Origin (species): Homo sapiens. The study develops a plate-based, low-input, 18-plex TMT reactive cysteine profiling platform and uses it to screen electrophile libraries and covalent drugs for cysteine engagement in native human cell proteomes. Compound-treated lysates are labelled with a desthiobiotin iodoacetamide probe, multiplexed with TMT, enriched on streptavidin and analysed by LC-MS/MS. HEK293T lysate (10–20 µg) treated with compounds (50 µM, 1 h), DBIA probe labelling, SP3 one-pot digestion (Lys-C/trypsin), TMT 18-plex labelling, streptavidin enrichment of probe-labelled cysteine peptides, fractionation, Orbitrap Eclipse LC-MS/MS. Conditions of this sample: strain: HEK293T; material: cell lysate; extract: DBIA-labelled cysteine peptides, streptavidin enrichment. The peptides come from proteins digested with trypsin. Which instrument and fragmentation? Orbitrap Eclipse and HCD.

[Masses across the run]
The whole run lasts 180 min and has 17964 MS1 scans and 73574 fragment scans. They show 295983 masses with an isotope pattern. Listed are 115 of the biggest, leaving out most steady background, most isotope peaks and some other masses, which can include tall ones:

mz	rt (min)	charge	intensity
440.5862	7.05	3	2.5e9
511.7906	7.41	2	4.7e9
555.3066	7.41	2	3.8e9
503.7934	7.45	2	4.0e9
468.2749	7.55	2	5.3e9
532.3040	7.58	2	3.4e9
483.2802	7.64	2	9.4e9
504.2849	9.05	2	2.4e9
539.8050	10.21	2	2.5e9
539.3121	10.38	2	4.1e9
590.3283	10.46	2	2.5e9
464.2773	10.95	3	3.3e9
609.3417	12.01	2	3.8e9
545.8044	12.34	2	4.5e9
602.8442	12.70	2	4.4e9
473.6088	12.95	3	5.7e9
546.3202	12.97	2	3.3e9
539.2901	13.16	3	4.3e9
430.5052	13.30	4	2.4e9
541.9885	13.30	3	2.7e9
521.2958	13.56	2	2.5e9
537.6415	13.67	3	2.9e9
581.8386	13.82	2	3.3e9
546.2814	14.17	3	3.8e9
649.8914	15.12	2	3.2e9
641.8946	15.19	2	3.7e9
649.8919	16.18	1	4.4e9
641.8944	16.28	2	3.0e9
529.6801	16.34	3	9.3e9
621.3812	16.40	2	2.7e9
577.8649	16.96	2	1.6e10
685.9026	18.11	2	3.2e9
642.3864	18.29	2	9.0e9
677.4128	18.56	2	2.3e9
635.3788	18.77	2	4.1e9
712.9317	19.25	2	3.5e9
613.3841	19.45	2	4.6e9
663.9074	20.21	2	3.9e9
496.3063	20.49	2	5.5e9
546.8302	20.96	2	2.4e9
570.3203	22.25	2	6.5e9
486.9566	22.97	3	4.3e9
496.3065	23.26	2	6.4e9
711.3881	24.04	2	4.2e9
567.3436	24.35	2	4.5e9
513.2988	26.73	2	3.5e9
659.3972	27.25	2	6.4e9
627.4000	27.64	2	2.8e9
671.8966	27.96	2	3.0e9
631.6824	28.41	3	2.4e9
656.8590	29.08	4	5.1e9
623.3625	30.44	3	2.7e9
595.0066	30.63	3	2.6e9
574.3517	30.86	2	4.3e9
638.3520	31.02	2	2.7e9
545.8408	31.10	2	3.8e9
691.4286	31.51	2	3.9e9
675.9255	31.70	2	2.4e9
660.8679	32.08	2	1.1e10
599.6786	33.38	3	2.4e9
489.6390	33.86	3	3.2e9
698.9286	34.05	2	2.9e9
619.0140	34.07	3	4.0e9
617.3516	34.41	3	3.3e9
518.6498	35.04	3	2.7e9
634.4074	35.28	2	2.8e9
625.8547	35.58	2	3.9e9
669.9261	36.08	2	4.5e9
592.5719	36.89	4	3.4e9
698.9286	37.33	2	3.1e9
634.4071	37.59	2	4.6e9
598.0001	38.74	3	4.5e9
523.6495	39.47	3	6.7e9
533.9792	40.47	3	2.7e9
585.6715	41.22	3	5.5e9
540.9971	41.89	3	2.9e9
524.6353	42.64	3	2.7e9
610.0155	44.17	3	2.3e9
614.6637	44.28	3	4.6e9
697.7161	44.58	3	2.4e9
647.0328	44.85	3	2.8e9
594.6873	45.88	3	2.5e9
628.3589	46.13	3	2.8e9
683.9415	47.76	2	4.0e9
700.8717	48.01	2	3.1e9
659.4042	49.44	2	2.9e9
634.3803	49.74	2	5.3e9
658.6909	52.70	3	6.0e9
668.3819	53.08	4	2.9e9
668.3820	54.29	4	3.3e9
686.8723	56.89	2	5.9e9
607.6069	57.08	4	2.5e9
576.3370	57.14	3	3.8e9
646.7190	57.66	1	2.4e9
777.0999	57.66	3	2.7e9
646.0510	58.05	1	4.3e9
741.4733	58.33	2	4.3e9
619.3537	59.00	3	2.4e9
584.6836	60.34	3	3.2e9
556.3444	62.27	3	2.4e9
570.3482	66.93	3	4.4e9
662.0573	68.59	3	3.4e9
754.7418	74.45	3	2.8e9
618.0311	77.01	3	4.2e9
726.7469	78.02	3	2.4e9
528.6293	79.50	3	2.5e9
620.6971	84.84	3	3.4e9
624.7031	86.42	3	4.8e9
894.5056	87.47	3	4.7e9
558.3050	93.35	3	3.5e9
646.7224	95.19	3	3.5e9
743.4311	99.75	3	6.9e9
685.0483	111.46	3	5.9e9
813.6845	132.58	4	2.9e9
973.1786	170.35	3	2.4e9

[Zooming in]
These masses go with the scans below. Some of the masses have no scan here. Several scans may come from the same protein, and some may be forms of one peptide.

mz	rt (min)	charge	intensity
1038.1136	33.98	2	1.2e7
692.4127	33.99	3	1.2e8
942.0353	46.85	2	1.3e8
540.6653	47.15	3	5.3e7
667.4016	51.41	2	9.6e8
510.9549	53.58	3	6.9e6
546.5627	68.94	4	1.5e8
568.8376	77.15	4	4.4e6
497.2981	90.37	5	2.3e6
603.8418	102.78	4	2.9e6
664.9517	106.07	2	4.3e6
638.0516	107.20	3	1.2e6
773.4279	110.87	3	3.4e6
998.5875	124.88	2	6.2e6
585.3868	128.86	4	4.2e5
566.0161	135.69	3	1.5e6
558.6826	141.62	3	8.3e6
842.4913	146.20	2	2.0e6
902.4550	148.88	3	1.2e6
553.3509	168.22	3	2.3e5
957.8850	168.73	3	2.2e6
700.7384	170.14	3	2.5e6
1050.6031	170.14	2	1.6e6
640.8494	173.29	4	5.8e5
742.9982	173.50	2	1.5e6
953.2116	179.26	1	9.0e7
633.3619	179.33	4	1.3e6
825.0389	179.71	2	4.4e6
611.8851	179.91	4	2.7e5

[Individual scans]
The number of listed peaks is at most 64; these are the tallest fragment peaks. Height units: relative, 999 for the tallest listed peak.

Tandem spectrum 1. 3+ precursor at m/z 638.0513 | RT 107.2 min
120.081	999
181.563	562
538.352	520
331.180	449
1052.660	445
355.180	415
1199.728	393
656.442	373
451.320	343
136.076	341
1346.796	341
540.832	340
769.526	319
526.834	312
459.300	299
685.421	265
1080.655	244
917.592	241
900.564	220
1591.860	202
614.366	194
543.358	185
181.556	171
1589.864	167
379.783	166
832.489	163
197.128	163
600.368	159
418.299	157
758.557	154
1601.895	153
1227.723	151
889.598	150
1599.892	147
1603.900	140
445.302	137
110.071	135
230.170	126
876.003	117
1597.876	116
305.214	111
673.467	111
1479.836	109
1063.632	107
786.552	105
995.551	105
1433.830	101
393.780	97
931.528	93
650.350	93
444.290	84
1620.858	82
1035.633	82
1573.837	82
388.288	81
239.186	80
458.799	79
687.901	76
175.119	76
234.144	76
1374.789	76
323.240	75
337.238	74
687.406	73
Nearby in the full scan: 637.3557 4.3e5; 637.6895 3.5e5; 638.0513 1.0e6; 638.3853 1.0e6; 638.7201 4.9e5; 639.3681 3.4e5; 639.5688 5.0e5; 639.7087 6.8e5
Putative peptide: [TMTpro]-RVLIMYFFSK[TMTpro] (99%)
Protein: Nucleoporin NDC1 (NDC1, Q9BTX1)
Ions assigned: [(120.08, "F immonium"), (136.08, "Y immonium"), (305.21, "cleaved tag"), (337.24, "b3++"), (393.78, "b4++"), (451.32, "y1"), (459.30, "b5++"), (538.35, "y2"), (540.83, "b6++"), (543.36, "b2-NH3"), (614.37, "b7++"), (656.44, "b3-NH3"), (673.47, "b3"), (685.42, "y3"), (687.90, "b8++"), (758.56, "a4"), (769.53, "b4-NH3"), (786.55, "b4"), (832.49, "y4"), (889.60, "a5"), (900.56, "b5-NH3"), (917.59, "b5"), (995.55, "y5"), (1052.66, "a6"), (1063.63, "b6-NH3"), (1080.66, "b6"), (1199.73, "a7"), (1227.72, "b7"), (1346.80, "a8"), (1374.79, "b8"), (1433.83, "y9-H2O")]

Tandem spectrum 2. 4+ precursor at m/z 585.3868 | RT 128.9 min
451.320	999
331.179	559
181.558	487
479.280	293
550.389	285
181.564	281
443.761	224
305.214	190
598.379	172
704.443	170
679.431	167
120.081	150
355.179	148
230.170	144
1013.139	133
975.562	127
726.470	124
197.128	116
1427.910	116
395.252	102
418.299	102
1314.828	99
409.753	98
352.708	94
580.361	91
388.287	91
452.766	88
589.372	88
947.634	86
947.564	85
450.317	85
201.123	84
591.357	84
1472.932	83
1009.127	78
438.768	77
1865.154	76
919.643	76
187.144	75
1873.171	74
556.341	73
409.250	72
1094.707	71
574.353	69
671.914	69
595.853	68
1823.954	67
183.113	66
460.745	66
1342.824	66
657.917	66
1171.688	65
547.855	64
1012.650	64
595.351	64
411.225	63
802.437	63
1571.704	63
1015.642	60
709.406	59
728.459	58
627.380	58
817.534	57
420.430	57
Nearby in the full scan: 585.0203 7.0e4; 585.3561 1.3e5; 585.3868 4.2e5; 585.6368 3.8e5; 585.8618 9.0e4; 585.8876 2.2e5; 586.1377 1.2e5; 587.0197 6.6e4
Putative peptide: [TMTpro]-RFLLLFTFLK[TMTpro]K[TMTpro] (99%)
Protein: ATP-dependent RNA helicase DDX18 (DDX18, Q9NVP1)
Ions assigned: [(120.08, "F immonium"), (305.21, "cleaved tag"), (451.32, "y1"), (547.86, "b6++"), (589.37, "b7-H2O++"), (591.36, "b2-NH3"), (598.38, "b7++"), (671.91, "b8++"), (704.44, "b3-NH3"), (728.46, "b9++"), (817.53, "b4-NH3"), (919.64, "a5"), (947.63, "b5"), (1094.71, "b6"), (1314.83, "a8"), (1342.82, "b8")]

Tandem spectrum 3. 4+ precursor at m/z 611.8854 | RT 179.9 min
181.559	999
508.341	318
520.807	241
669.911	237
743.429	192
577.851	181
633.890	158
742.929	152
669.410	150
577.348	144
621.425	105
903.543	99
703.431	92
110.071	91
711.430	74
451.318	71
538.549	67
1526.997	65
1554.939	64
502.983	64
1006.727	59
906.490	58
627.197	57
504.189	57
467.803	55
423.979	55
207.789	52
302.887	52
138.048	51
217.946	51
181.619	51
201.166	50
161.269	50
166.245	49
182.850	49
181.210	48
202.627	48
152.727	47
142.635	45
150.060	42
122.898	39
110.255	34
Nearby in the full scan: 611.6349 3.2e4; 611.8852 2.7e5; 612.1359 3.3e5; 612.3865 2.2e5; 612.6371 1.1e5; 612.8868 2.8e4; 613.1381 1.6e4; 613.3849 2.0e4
Putative peptide: [TMTpro]-ILGDLSHLLAM[Oxidation]ILLLGK[TMTpro] (99%)
Protein: ER lumen protein-retaining receptor 3 (KDELR3, O43731)
Ions assigned: [(110.07, "H immonium"), (451.32, "y1"), (508.34, "y2"), (520.81, "b7++"), (577.35, "b8++"), (577.85, "b8++ isotope"), (621.43, "y3"), (633.89, "b9++"), (669.41, "b10++"), (669.91, "b10++ isotope"), (703.43, "b4"), (742.93, "b11++"), (743.43, "b11++ isotope"), (903.54, "b6")]

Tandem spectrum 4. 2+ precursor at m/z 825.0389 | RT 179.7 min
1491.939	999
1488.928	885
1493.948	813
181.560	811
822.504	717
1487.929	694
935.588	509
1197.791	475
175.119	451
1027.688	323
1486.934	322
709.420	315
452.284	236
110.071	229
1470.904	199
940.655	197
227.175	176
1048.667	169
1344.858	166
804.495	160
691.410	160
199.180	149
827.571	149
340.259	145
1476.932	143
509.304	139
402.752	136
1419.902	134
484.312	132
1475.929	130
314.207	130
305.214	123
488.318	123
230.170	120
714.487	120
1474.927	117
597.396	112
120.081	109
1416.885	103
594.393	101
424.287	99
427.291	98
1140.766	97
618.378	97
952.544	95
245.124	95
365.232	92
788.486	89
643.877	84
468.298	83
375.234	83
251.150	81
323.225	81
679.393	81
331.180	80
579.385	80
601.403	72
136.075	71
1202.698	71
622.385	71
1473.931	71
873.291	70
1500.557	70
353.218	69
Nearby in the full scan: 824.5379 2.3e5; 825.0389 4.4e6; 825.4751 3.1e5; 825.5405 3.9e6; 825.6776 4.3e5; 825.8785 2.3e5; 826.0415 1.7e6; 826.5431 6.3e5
Putative peptide: [TMTpro]-FGLSLLLILLSR (99%)
Protein: Protein PAT1 homolog 1 (PATL1, Q86TB9)
Ions assigned: [(120.08, "F immonium"), (175.12, "y1"), (245.12, "y2-NH3"), (305.21, "cleaved tag"), (314.21, "LSL internal"), (340.26, "LLL internal"), (375.23, "y3"), (424.29, "a1"), (427.29, "LSLL internal"), (452.28, "b1"), (488.32, "y4"), (509.30, "b2"), (594.39, "a3"), (601.40, "y5"), (622.39, "b3"), (691.41, "b4-H2O"), (709.42, "b4"), (714.49, "y6"), (804.50, "b5-H2O"), (822.50, "b5"), (827.57, "y7"), (935.59, "b6"), (940.66, "y8"), (1027.69, "y9"), (1048.67, "b7"), (1140.77, "y10"), (1197.79, "y11")]

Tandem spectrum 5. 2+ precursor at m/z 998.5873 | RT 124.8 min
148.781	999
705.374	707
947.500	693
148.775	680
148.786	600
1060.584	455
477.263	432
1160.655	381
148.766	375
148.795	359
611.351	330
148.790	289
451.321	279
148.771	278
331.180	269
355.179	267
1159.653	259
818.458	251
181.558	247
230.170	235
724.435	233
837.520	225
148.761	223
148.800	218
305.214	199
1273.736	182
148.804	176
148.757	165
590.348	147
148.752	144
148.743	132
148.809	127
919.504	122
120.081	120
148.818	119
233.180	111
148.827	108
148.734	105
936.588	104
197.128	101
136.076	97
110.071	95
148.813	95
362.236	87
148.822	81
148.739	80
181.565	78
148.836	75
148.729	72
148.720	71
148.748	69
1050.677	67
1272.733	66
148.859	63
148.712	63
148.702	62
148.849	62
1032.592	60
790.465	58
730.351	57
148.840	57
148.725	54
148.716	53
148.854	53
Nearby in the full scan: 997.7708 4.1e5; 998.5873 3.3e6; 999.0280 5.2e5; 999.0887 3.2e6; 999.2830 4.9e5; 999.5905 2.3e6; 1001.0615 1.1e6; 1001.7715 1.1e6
Putative peptide: [TMTpro]-GDLDLELVLLC[Carbamidomethyl]K[TMTpro] (99%)
Protein: Interleukin enhancer-binding factor 3 (ILF3, Q12906)
Ions assigned: [(305.21, "cleaved tag"), (362.24, "b1"), (451.32, "y1"), (477.26, "b2"), (590.35, "b3"), (611.35, "y2"), (705.37, "b4"), (724.44, "y3"), (790.47, "a5"), (818.46, "b5"), (837.52, "y4"), (919.50, "a6"), (936.59, "y5"), (947.50, "b6"), (1032.59, "a7"), (1060.58, "b7"), (1159.65, "b8"), (1272.73, "b9")]

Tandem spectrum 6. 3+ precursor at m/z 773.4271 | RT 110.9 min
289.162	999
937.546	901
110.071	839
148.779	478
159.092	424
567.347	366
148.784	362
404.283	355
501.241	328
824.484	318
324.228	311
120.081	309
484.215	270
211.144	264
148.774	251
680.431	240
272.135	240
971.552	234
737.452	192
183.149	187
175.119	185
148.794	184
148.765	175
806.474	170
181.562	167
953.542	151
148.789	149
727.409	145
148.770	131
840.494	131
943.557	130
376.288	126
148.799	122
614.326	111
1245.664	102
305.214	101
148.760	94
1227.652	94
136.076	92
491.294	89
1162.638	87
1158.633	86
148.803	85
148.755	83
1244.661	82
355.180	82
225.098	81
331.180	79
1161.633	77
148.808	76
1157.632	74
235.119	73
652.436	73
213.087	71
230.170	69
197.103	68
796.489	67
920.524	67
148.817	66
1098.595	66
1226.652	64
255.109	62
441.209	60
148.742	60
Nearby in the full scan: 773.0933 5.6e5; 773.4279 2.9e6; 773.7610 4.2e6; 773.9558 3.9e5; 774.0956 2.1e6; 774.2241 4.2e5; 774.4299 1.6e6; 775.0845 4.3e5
Putative peptide: [TMTpro]-VYIGSFWSHPLLIPDNR (99%)
Protein: EH domain-containing protein 3 (EHD3, Q9NZN3) (or a close relative)
Ions assigned: [(110.07, "H immonium"), (120.08, "F immonium"), (136.08, "Y immonium"), (159.09, "W immonium"), (175.12, "y1"), (183.15, "PL-CO internal"), (197.10, "SH-CO internal"), (211.14, "PL internal"), (213.09, "PD internal"), (225.10, "SH internal"), (235.12, "HP internal"), (272.14, "y2-NH3"), (289.16, "y2"), (305.21, "cleaved tag"), (324.23, "PLL internal"), (376.29, "a1"), (404.28, "b1"), (484.22, "y4-NH3"), (501.24, "y4"), (567.35, "b2"), (614.33, "y5"), (652.44, "a3"), (680.43, "b3"), (727.41, "y6"), (737.45, "b4"), (796.49, "a5"), (806.47, "b5-H2O"), (824.48, "b5"), (840.49, "y7"), (920.52, "y8-NH3"), (937.55, "y8"), (943.56, "a6"), (953.54, "b6-H2O"), (971.55, "b6"), (1157.63, "b7"), (1158.63, "b7 isotope"), (1161.63, "y10"), (1162.64, "y10 isotope"), (1226.65, "b8-H2O"), (1227.65, "b8-H2O isotope"), (1244.66, "b8"), (1245.66, "b8 isotope")]

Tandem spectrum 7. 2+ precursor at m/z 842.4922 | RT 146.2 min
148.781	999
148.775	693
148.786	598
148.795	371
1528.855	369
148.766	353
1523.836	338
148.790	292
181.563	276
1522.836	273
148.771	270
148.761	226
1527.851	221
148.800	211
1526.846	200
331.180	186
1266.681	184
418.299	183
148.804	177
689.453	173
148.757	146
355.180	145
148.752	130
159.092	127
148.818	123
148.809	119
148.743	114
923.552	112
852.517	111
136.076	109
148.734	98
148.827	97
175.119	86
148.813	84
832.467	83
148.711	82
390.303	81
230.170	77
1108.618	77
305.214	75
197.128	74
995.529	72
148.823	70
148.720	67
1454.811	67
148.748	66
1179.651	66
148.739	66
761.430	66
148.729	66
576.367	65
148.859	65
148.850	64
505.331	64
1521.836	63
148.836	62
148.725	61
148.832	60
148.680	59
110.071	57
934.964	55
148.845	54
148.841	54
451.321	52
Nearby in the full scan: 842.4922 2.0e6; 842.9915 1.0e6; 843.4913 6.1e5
Putative peptide: [TMTpro]-LSALYALWSLSR (99%)
Protein: Peroxisomal acyl-coenzyme A oxidase 3 (ACOX3, O15254)
Ions assigned: [(136.08, "Y immonium"), (159.09, "W immonium"), (175.12, "y1"), (305.21, "cleaved tag"), (390.30, "a1"), (418.30, "b1"), (505.33, "b2"), (576.37, "b3"), (689.45, "b4"), (761.43, "y6"), (832.47, "y7"), (852.52, "b5"), (923.55, "b6"), (995.53, "y8"), (1108.62, "y9"), (1179.65, "y10"), (1266.68, "y11")]

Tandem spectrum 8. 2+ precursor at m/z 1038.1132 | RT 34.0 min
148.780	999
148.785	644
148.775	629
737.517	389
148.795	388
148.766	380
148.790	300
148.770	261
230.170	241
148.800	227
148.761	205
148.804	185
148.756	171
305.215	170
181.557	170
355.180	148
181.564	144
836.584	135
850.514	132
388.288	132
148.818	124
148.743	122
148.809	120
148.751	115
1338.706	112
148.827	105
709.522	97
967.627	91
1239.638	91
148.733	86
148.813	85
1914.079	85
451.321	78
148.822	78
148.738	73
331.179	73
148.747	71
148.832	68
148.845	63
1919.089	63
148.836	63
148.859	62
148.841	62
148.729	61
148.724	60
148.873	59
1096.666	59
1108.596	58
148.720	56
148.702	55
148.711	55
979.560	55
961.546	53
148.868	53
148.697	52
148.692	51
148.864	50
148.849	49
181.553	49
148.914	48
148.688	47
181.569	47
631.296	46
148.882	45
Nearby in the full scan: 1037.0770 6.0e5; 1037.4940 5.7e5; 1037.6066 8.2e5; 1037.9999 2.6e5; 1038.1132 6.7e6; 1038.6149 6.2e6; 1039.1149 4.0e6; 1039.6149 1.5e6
Putative peptide: [TMTpro]-K[TMTpro]VMEHVYEK[TMTpro] (90%)
Protein: WD repeat-containing protein 48 (WDR48, Q8TAF3)
Ions assigned: [(305.22, "cleaved tag"), (451.32, "y1"), (709.52, "a1"), (737.52, "b1"), (836.58, "b2"), (961.55, "y5-H2O"), (967.63, "b3"), (979.56, "y5"), (1096.67, "b4"), (1108.60, "y6"), (1239.64, "y7"), (1338.71, "y8")]

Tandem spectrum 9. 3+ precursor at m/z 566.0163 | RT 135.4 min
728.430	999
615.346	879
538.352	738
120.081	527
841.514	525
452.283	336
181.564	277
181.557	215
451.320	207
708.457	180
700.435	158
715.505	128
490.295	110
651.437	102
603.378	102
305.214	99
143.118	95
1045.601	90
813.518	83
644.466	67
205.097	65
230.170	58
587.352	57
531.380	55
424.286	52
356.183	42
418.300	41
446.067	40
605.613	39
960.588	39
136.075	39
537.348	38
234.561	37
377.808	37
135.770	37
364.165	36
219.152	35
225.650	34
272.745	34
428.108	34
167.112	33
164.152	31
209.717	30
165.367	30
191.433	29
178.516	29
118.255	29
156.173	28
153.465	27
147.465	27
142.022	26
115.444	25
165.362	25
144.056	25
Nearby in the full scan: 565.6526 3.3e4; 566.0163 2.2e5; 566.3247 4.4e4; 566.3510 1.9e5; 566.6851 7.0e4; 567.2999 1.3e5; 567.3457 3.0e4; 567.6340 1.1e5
Putative peptide: [TMTpro]-FYLLFGISK[TMTpro] (99%)
Protein: Neurofibromin (NF1, P21359)
Ions assigned: [(120.08, "F immonium"), (136.08, "Y immonium"), (205.10, "FG internal"), (305.21, "cleaved tag"), (424.29, "a1"), (451.32, "y1"), (452.28, "b1"), (538.35, "y2"), (587.35, "a2"), (615.35, "b2"), (651.44, "y3"), (700.44, "a3"), (708.46, "y4"), (728.43, "b3"), (813.52, "a4"), (841.51, "b4"), (1045.60, "b6")]

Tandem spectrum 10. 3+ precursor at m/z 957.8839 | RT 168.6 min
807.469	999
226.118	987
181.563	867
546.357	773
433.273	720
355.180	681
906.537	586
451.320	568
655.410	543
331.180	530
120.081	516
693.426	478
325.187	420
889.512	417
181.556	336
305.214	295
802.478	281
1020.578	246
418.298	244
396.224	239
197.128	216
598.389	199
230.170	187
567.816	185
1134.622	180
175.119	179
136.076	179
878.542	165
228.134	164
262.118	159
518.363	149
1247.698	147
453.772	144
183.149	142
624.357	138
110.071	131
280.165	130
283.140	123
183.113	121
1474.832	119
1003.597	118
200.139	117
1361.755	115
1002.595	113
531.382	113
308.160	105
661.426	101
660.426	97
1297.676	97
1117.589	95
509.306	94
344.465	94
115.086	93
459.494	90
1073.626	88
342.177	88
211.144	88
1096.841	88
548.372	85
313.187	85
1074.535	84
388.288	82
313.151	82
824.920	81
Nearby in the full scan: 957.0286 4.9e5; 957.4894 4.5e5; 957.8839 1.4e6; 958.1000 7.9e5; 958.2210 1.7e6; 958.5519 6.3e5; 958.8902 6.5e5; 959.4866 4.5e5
Putative peptide: [TMTpro]-QIFNVNNLNLPQVALSFGFK[TMTpro] (99%)
Protein: ATP-dependent RNA helicase DDX18 (DDX18, Q9NVP1)
Ions assigned: [(120.08, "F immonium"), (183.15, "LP-CO internal"), (200.14, "NL-CO internal"), (211.14, "LP internal"), (226.12, "PQ internal"), (228.13, "NL internal"), (262.12, "FN internal"), (305.21, "cleaved tag"), (325.19, "NLP internal"), (342.18, "NNL internal"), (396.22, "PQVA internal"), (433.27, "b1"), (451.32, "y1"), (509.31, "PQVAL internal"), (518.36, "a2"), (546.36, "b2"), (598.39, "y2"), (655.41, "y3"), (693.43, "b3"), (802.48, "y4"), (807.47, "b4"), (878.54, "a5"), (889.51, "y5"), (906.54, "b5"), (1002.60, "y6"), (1003.60, "y6 isotope"), (1020.58, "b6"), (1073.63, "y7"), (1117.59, "b7-NH3"), (1134.62, "b7"), (1247.70, "b8"), (1361.76, "b9"), (1474.83, "b10")]

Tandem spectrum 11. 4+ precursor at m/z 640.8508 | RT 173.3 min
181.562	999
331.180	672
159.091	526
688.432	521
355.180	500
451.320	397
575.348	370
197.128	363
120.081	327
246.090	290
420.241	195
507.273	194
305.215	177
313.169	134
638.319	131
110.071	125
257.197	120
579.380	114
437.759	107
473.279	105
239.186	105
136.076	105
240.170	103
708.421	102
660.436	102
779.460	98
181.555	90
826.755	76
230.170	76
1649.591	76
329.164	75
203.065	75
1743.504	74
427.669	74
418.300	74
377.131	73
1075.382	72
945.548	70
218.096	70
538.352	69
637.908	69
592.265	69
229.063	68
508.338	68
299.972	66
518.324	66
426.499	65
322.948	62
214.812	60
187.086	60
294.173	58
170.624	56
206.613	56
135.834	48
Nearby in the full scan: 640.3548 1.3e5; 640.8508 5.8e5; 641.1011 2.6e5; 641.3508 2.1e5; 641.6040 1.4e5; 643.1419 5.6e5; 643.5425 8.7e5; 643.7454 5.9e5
Putative peptide: [TMTpro]-VNGIWALMNMAFQAEQK[TMTpro] at M+1 (98%)
Protein: Armadillo repeat-containing protein 8 (ARMC8, Q8IUR7)
Ions assigned: [(120.08, "F immonium"), (159.09, "W immonium"), (305.22, "cleaved tag"), (377.13, "MNM internal"), (451.32, "y1"), (518.32, "b2"), (575.35, "b3"), (579.38, "y2"), (660.44, "a4"), (688.43, "b4"), (708.42, "y3"), (779.46, "y4"), (945.55, "b6")]

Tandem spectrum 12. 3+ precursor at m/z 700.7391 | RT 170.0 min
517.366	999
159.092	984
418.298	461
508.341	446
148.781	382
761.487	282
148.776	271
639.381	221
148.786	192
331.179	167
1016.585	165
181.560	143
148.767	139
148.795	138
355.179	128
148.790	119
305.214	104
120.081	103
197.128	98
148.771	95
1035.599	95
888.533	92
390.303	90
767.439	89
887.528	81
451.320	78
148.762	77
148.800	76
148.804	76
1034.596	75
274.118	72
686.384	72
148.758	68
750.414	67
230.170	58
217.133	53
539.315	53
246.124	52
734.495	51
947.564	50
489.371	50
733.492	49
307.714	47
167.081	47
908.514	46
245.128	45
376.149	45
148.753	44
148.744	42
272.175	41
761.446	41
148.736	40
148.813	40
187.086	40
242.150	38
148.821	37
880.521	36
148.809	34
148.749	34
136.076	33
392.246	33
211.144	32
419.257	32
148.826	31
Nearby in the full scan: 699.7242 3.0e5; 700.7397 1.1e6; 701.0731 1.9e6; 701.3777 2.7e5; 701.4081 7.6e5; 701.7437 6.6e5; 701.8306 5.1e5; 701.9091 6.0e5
Putative peptide: [TMTpro]-LVPFWSWLQMGK[TMTpro] (99%)
Protein: Dolichyl-phosphate beta-glucosyltransferase (ALG5, Q9Y673)
Ions assigned: [(120.08, "F immonium"), (159.09, "W immonium"), (197.13, "VP internal"), (217.13, "PF-CO internal"), (242.15, "LQ internal"), (245.13, "PF internal"), (246.12, "WS-CO internal"), (274.12, "WS internal"), (305.21, "cleaved tag"), (390.30, "a1"), (418.30, "b1"), (451.32, "y1"), (489.37, "a2"), (508.34, "y2"), (517.37, "b2"), (639.38, "y3"), (733.49, "a4"), (750.41, "y4-NH3"), (761.49, "b4"), (767.44, "y4"), (880.52, "y5"), (947.56, "b5"), (1016.59, "b6-H2O"), (1034.60, "b6"), (1035.60, "b6 isotope")]

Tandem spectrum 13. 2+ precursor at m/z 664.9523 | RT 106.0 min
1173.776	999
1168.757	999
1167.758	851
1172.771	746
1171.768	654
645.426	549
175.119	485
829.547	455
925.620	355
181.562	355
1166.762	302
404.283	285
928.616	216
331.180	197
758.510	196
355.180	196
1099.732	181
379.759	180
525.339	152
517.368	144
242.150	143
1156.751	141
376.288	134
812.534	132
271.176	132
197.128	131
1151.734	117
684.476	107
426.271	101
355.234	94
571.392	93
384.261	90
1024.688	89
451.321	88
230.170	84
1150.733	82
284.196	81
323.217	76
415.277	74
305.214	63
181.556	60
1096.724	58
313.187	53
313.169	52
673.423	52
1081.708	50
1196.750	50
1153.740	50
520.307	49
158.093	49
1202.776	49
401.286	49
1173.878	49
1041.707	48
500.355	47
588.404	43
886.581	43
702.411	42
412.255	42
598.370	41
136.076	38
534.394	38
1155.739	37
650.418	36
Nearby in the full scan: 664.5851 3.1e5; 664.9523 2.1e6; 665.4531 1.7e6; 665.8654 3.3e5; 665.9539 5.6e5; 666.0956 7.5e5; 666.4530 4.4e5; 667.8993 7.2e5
Putative peptide: [TMTpro]-VLQIAVILR (99%)
Protein: AT-rich interactive domain-containing protein 2 (ARID2, Q68CP9)
Ions assigned: [(158.09, "y1-NH3"), (175.12, "y1"), (271.18, "y2-NH3"), (284.20, "IAV internal"), (305.21, "cleaved tag"), (313.19, "QIA internal"), (355.23, "LQI internal"), (376.29, "a1"), (384.26, "y3-NH3"), (401.29, "y3"), (404.28, "b1"), (412.26, "QIAV internal"), (426.27, "LQIA internal"), (500.36, "y4"), (517.37, "b2"), (571.39, "y5"), (645.43, "b3"), (684.48, "y6"), (758.51, "b4"), (812.53, "y7"), (829.55, "b5"), (925.62, "y8"), (928.62, "b6"), (1041.71, "b7")]

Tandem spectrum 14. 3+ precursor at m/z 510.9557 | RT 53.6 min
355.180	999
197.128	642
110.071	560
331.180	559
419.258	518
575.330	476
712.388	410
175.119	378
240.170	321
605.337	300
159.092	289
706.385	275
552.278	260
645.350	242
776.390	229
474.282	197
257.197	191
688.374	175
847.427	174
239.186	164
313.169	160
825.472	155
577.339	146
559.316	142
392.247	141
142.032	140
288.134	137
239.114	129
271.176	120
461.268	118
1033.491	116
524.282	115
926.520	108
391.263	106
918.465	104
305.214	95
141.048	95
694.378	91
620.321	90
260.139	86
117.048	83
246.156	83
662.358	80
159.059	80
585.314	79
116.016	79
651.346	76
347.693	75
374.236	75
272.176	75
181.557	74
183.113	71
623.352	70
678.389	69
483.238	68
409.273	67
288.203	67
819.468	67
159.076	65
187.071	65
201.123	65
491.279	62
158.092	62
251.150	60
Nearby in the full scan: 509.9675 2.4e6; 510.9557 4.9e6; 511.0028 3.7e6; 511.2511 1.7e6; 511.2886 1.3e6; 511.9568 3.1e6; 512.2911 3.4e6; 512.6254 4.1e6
Putative peptide: [TMTpro]-NWTIHTWIR (99%)
Protein: Small ribosomal subunit protein mS27 (MRPS27, Q92552)
Ions assigned: [(110.07, "H immonium"), (158.09, "y1-NH3"), (159.09, "W immonium"), (175.12, "y1"), (239.11, "HT internal"), (251.15, "IH internal"), (260.14, "WT-CO internal"), (271.18, "y2-NH3"), (288.13, "WT internal"), (288.20, "y2"), (305.21, "cleaved tag"), (347.69, "y5-H2O++"), (391.26, "a1"), (419.26, "b1"), (474.28, "y3"), (575.33, "y4"), (577.34, "a2"), (605.34, "b2"), (678.39, "a3"), (688.37, "b3-H2O"), (694.38, "y5-H2O"), (706.39, "b3"), (712.39, "y5"), (819.47, "b4"), (825.47, "y6"), (926.52, "y7")]

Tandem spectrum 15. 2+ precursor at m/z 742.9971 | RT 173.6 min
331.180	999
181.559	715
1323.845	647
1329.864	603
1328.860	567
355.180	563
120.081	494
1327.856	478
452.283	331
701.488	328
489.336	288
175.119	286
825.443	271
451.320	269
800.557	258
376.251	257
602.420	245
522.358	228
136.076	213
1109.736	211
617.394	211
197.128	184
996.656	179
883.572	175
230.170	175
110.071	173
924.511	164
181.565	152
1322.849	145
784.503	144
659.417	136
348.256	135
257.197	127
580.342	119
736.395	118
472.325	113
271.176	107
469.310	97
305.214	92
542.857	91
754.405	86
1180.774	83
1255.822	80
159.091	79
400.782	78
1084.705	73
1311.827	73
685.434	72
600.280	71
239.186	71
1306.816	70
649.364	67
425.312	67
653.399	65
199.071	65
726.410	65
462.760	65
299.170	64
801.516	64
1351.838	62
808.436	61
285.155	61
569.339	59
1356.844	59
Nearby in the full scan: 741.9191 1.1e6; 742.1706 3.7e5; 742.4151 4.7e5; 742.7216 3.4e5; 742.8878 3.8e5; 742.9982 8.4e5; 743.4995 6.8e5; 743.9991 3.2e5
Putative peptide: [TMTpro]-ALLVVVNALLR (99%)
Protein: Peroxisomal membrane protein 4 (PXMP4, Q9Y6I8)
Ions assigned: [(175.12, "y1"), (271.18, "y2-NH3"), (285.16, "VNA internal"), (299.17, "NAL internal"), (305.21, "cleaved tag"), (348.26, "a1"), (376.25, "b1"), (425.31, "LLVV internal"), (472.33, "y4"), (489.34, "b2"), (569.34, "y5-NH3"), (602.42, "b3"), (685.43, "y6"), (701.49, "b4"), (784.50, "y7"), (800.56, "b5"), (883.57, "y8"), (996.66, "y9"), (1084.71, "b8"), (1109.74, "y10")]

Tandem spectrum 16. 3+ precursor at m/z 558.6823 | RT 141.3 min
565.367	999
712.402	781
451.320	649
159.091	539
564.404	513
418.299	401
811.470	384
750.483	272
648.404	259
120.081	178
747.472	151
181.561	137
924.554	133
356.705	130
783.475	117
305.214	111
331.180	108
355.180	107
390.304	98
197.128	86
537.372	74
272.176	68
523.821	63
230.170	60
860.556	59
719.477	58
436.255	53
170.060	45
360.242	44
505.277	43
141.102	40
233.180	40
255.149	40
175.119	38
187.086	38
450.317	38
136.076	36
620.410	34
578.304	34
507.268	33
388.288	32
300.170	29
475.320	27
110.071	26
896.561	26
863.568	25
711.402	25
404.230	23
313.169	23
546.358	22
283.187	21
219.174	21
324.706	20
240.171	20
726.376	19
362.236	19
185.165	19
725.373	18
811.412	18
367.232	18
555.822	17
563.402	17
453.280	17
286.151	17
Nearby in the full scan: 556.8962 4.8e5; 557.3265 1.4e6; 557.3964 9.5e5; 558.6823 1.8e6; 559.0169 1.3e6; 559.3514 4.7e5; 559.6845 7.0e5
Putative peptide: [TMTpro]-LFM[Oxidation]VLWLK[TMTpro] (99%)
Protein: Chloride intracellular channel protein 1 (CLIC1, O00299)
Ions assigned: [(120.08, "F immonium"), (159.09, "W immonium"), (272.18, "LW-CO internal"), (300.17, "LW internal"), (305.21, "cleaved tag"), (367.23, "y3-NH3++"), (390.30, "a1"), (418.30, "b1"), (451.32, "y1"), (507.27, "FM[Oxidation]VL internal"), (537.37, "a2"), (564.40, "y2"), (565.37, "b2"), (648.40, "b3-CH4SO"), (712.40, "b3"), (747.47, "b4-CH4SO"), (750.48, "y3"), (783.48, "a4"), (811.47, "b4"), (860.56, "b5-CH4SO"), (863.57, "y4"), (896.56, "a5"), (924.55, "b5")]

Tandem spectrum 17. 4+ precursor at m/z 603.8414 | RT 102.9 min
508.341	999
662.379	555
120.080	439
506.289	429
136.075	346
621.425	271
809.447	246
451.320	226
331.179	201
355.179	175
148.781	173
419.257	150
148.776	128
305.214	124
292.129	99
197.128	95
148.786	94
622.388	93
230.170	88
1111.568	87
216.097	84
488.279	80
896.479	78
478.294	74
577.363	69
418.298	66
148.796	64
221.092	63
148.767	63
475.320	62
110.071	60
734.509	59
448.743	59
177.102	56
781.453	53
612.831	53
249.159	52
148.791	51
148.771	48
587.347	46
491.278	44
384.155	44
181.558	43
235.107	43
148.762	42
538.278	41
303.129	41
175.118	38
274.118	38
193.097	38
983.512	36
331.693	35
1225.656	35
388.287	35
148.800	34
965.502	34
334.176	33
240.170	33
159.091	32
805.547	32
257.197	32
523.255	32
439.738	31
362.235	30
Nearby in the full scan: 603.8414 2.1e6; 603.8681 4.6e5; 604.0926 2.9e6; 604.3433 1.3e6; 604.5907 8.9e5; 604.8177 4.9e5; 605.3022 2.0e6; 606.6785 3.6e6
Putative peptide: [TMTpro]-NSVGFSSQLYGYALLGK[TMTpro] (99%)
Protein: Small ribosomal subunit protein mS27 (MRPS27, Q92552)
Ions assigned: [(120.08, "F immonium"), (136.08, "Y immonium"), (193.10, "YG-CO internal"), (216.10, "SQ internal"), (221.09, "YG internal"), (235.11, "FS internal"), (274.12, "GFS-H2O internal"), (292.13, "GFS internal"), (303.13, "SSQ internal"), (305.21, "cleaved tag"), (334.18, "LYG internal"), (384.16, "YGY internal"), (419.26, "b1"), (451.32, "y1"), (478.29, "a2"), (488.28, "b2-H2O"), (506.29, "b2"), (508.34, "y2"), (577.36, "a3"), (587.35, "b3-H2O"), (621.43, "y3"), (662.38, "b4"), (734.51, "y4"), (781.45, "a5"), (805.55, "y5"), (809.45, "b5"), (896.48, "b6"), (965.50, "b7-H2O"), (983.51, "b7"), (1111.57, "b8")]

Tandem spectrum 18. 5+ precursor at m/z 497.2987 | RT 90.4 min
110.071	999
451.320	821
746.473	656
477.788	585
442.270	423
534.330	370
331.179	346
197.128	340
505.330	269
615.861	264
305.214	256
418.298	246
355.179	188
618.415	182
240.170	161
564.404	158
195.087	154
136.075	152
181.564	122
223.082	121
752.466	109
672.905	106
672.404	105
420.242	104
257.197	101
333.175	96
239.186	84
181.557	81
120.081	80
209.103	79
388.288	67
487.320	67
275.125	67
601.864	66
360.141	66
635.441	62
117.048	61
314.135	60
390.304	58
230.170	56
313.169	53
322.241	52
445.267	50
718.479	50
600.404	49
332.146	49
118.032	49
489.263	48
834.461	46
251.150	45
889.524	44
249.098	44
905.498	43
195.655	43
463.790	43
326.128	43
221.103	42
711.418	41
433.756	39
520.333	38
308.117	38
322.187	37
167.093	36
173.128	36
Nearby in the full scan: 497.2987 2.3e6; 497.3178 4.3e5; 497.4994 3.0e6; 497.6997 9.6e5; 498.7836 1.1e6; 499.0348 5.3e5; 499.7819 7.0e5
Putative peptide: [TMTpro]-ISLQHALYLLHHGMLK[TMTpro] (99%)
Protein: TATA box-binding protein-associated factor RNA polymerase I subunit A (TAF1A, Q15573)
Ions assigned: [(110.07, "H immonium"), (136.08, "Y immonium"), (167.09, "HG-CO internal"), (195.09, "HG internal"), (209.10, "HA internal"), (251.15, "LH internal"), (275.13, "HH internal"), (305.21, "cleaved tag"), (322.19, "HAL internal"), (326.13, "HGM internal"), (332.15, "HHG internal"), (390.30, "a1"), (418.30, "b1"), (433.76, "b5-NH3++"), (442.27, "b5++"), (445.27, "y5++"), (451.32, "y1"), (477.79, "b6++"), (487.32, "b2-H2O"), (505.33, "b2"), (534.33, "b7++"), (564.40, "y2"), (600.40, "b3-H2O"), (615.86, "b8++"), (618.42, "b3"), (672.40, "b9++"), (672.91, "b9++ isotope"), (718.48, "a4"), (746.47, "b4"), (752.47, "y4"), (889.52, "y5")]

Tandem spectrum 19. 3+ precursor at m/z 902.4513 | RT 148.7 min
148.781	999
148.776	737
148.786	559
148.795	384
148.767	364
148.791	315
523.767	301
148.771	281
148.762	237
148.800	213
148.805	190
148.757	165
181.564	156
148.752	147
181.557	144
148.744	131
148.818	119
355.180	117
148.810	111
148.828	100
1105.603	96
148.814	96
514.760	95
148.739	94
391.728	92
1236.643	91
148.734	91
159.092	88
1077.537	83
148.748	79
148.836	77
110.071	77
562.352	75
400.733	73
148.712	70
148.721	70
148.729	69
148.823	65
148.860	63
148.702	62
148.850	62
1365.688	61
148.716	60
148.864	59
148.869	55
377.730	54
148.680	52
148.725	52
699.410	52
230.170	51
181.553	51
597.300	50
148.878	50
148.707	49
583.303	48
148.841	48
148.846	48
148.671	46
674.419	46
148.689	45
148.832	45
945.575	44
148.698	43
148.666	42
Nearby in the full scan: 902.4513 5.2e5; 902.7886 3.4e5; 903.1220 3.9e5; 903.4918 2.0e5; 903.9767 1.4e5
Putative peptide: [TMTpro]-LGSHTMDFFEMC[Carbamidomethyl]ASLITTLAR (90%)
Protein: 5'-AMP-activated protein kinase catalytic subunit alpha-2 (PRKAA2, P54646)
Ions assigned: [(110.07, "H immonium"), (391.73, "b5-H2O++"), (400.73, "b5++"), (514.76, "b7-H2O++"), (523.77, "b7++"), (562.35, "b3"), (597.30, "b8++"), (674.42, "y6"), (699.41, "b4"), (945.58, "y9"), (1105.60, "y10"), (1236.64, "y11"), (1365.69, "y12")]

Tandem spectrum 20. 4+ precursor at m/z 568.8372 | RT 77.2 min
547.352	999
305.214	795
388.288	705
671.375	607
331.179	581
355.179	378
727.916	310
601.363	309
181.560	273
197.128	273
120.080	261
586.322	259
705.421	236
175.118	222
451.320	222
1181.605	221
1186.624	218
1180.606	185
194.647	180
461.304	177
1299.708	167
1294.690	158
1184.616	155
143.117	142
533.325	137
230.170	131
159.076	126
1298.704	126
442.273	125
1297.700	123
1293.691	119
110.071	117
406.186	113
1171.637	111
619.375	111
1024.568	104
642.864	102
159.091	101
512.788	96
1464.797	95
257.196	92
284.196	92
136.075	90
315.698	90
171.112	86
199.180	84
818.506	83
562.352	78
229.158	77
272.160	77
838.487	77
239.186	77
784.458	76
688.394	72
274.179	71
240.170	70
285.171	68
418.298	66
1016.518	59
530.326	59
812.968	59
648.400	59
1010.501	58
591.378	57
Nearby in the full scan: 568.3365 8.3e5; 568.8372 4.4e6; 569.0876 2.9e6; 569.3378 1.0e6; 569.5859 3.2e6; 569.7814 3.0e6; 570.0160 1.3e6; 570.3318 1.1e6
Putative peptide: NK[TMTpro]TGLLGIFWK[TMTpro]C[Carbamidomethyl]AR (99%)
Protein: Protein kish-A (TMEM167A, Q8TBQ9)
Ions assigned: [(120.08, "F immonium"), (159.09, "W immonium"), (175.12, "y1"), (272.16, "TGL internal"), (274.18, "b2++"), (284.20, "GLL internal"), (305.21, "cleaved tag"), (315.70, "b3-H2O++"), (406.19, "y3"), (512.79, "y5++"), (530.33, "b2-NH3"), (547.35, "b2"), (586.32, "y6++"), (591.38, "K[TMTpro]TG internal"), (642.86, "y7++"), (648.40, "b3"), (671.38, "y8++"), (688.39, "b4-NH3"), (705.42, "b4"), (727.92, "y9++"), (784.46, "y10++"), (812.97, "y11++"), (818.51, "b5"), (838.49, "y4"), (1024.57, "y5"), (1171.64, "y6")]

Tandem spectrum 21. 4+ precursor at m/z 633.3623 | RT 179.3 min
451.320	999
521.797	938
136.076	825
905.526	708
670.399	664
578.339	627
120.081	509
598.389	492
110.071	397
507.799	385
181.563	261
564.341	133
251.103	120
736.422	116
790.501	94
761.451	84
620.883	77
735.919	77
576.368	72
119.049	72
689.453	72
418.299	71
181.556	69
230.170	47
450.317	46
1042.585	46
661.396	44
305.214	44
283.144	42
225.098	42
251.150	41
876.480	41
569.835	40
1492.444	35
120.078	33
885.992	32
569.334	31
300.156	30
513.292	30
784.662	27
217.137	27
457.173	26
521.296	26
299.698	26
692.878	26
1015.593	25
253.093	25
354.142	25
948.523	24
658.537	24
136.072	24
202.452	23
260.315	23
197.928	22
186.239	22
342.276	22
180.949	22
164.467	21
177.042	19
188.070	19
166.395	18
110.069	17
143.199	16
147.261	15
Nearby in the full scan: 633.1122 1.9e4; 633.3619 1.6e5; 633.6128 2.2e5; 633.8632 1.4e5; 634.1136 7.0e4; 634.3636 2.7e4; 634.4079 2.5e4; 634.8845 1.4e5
Putative peptide: [TMTpro]-IASITDHLIAMLADYFK[TMTpro] (99%)
Protein: Armadillo repeat-containing protein 8 (ARMC8, Q8IUR7)
Ions assigned: [(110.07, "H immonium"), (120.08, "F immonium"), (136.08, "Y immonium"), (225.10, "DH-CO internal"), (251.15, "HL internal"), (253.09, "DH internal"), (299.70, "y2++"), (300.16, "LAD internal"), (305.21, "cleaved tag"), (354.14, "TDH internal"), (418.30, "b1"), (451.32, "y1"), (521.80, "b7++"), (569.33, "b8-H2O++"), (569.84, "b8-H2O++ isotope"), (576.37, "b3"), (578.34, "b8++"), (598.39, "y2"), (661.40, "b10-H2O++"), (670.40, "b10++"), (689.45, "b4"), (735.92, "b11++"), (736.42, "b11++ isotope"), (761.45, "y3"), (790.50, "b5"), (876.48, "y4"), (905.53, "b6"), (1042.59, "b7")]

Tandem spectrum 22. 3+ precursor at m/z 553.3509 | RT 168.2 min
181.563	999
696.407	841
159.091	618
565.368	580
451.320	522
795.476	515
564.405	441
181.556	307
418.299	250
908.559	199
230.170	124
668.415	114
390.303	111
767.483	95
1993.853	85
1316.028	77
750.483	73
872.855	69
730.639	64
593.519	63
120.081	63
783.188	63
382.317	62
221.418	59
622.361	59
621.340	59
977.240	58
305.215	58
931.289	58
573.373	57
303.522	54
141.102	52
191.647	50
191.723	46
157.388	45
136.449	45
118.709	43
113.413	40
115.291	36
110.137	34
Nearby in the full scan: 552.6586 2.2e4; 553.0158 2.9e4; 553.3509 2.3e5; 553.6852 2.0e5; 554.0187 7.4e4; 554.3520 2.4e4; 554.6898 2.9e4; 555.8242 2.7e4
Against scan 16, this peptide measures about 15.99 Da lighter. Shared peaks include scan 16's b1, b2, y1, y2 and y3. Shifted by that mass: that scan's b3 to 696.41, b4 to 795.48, b5 to 908.56.
Putative peptide: [TMTpro]-LFMVLWLK[TMTpro] (99%)
Protein: Chloride intracellular channel protein 1 (CLIC1, O00299)
Ions assigned: [(120.08, "F immonium"), (159.09, "W immonium"), (305.22, "cleaved tag"), (390.30, "a1"), (418.30, "b1"), (451.32, "y1"), (564.41, "y2"), (565.37, "b2"), (668.42, "a3"), (696.41, "b3"), (750.48, "y3"), (767.48, "a4"), (795.48, "b4"), (908.56, "b5")]

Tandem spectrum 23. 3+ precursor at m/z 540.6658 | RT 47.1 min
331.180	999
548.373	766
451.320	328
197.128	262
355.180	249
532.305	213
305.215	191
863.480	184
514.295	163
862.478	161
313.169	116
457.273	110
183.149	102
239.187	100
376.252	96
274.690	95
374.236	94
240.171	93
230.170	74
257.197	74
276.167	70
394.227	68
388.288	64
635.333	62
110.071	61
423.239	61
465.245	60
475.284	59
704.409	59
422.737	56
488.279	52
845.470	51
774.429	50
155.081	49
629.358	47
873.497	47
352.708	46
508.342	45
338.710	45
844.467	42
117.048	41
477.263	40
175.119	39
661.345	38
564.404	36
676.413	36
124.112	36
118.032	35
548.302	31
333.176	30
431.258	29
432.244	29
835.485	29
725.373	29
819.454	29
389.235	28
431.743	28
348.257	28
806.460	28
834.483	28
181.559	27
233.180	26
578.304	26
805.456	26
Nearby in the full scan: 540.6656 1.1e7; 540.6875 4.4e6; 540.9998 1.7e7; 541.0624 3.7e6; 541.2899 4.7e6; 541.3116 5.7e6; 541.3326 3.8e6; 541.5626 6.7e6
Putative peptide: no peptide assigned

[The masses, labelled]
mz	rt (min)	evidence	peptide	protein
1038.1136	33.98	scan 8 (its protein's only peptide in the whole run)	[TMTpro]-K[TMTpro]VMEHVYEK[TMTpro]	WDR48 (rests on one peptide)
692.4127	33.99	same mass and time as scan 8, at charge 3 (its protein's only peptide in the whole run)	[TMTpro]-K[TMTpro]VMEHVYEK[TMTpro]	WDR48 (rests on one peptide)
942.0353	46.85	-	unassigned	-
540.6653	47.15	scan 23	unassigned	-
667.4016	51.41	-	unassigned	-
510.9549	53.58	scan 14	[TMTpro]-NWTIHTWIR	MRPS27
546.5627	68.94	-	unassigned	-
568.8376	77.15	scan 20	NK[TMTpro]TGLLGIFWK[TMTpro]C[Carbamidomethyl]AR	TMEM167A
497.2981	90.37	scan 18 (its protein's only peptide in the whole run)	[TMTpro]-ISLQHALYLLHHGMLK[TMTpro]	TAF1A (rests on one peptide)
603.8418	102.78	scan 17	[TMTpro]-NSVGFSSQLYGYALLGK[TMTpro]	MRPS27
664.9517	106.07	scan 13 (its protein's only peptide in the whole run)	[TMTpro]-VLQIAVILR	ARID2 (rests on one peptide)
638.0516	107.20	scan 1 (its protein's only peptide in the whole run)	[TMTpro]-RVLIMYFFSK[TMTpro]	NDC1 (rests on one peptide)
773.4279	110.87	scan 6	[TMTpro]-VYIGSFWSHPLLIPDNR	EHD3 (or a close relative)
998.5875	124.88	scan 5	[TMTpro]-GDLDLELVLLC[Carbamidomethyl]K[TMTpro]	ILF3
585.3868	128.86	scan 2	[TMTpro]-RFLLLFTFLK[TMTpro]K[TMTpro]	DDX18
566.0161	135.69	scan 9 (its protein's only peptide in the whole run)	[TMTpro]-FYLLFGISK[TMTpro]	NF1 (rests on one peptide)
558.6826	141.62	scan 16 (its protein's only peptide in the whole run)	[TMTpro]-LFM[Oxidation]VLWLK[TMTpro]	CLIC1 (rests on one peptide)
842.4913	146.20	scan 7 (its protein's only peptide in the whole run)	[TMTpro]-LSALYALWSLSR	ACOX3 (rests on one peptide)
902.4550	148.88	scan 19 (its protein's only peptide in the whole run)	[TMTpro]-LGSHTMDFFEMC[Carbamidomethyl]ASLITTLAR	PRKAA2 (rests on one peptide)
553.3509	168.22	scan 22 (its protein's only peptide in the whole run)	[TMTpro]-LFMVLWLK[TMTpro]	CLIC1 (rests on one peptide)
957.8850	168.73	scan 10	[TMTpro]-QIFNVNNLNLPQVALSFGFK[TMTpro]	DDX18
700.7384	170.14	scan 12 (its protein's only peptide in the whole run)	[TMTpro]-LVPFWSWLQMGK[TMTpro]	ALG5 (rests on one peptide)
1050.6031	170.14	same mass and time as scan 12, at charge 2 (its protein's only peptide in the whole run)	[TMTpro]-LVPFWSWLQMGK[TMTpro]	ALG5 (rests on one peptide)
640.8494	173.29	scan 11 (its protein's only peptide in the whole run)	[TMTpro]-VNGIWALMNMAFQAEQK[TMTpro] at M+1	ARMC8 (rests on one peptide)
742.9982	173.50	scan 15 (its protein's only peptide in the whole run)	[TMTpro]-ALLVVVNALLR	PXMP4 (rests on one peptide)
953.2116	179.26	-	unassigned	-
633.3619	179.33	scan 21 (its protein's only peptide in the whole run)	[TMTpro]-IASITDHLIAMLADYFK[TMTpro]	ARMC8 (rests on one peptide)
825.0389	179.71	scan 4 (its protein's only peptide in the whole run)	[TMTpro]-FGLSLLLILLSR	PATL1 (rests on one peptide)
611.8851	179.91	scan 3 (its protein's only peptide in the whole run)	[TMTpro]-ILGDLSHLLAM[Oxidation]ILLLGK[TMTpro]	KDELR3 (rests on one peptide)

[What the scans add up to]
- Scans 2 and 10: 2 peptides of ATP-dependent RNA helicase DDX18 (DDX18, Q9NVP1). These scans cover residues 412-422 and 597-616 of its 670 residues.
- Scans 11 and 21: 2 peptides of Armadillo repeat-containing protein 8 (ARMC8, Q8IUR7). These scans cover residues 317-333 and 486-502 of its 673 residues.
- Scans 14 and 17: 2 peptides of Small ribosomal subunit protein mS27 (MRPS27, Q92552). These scans cover residues 106-114 and 217-233 of its 414 residues.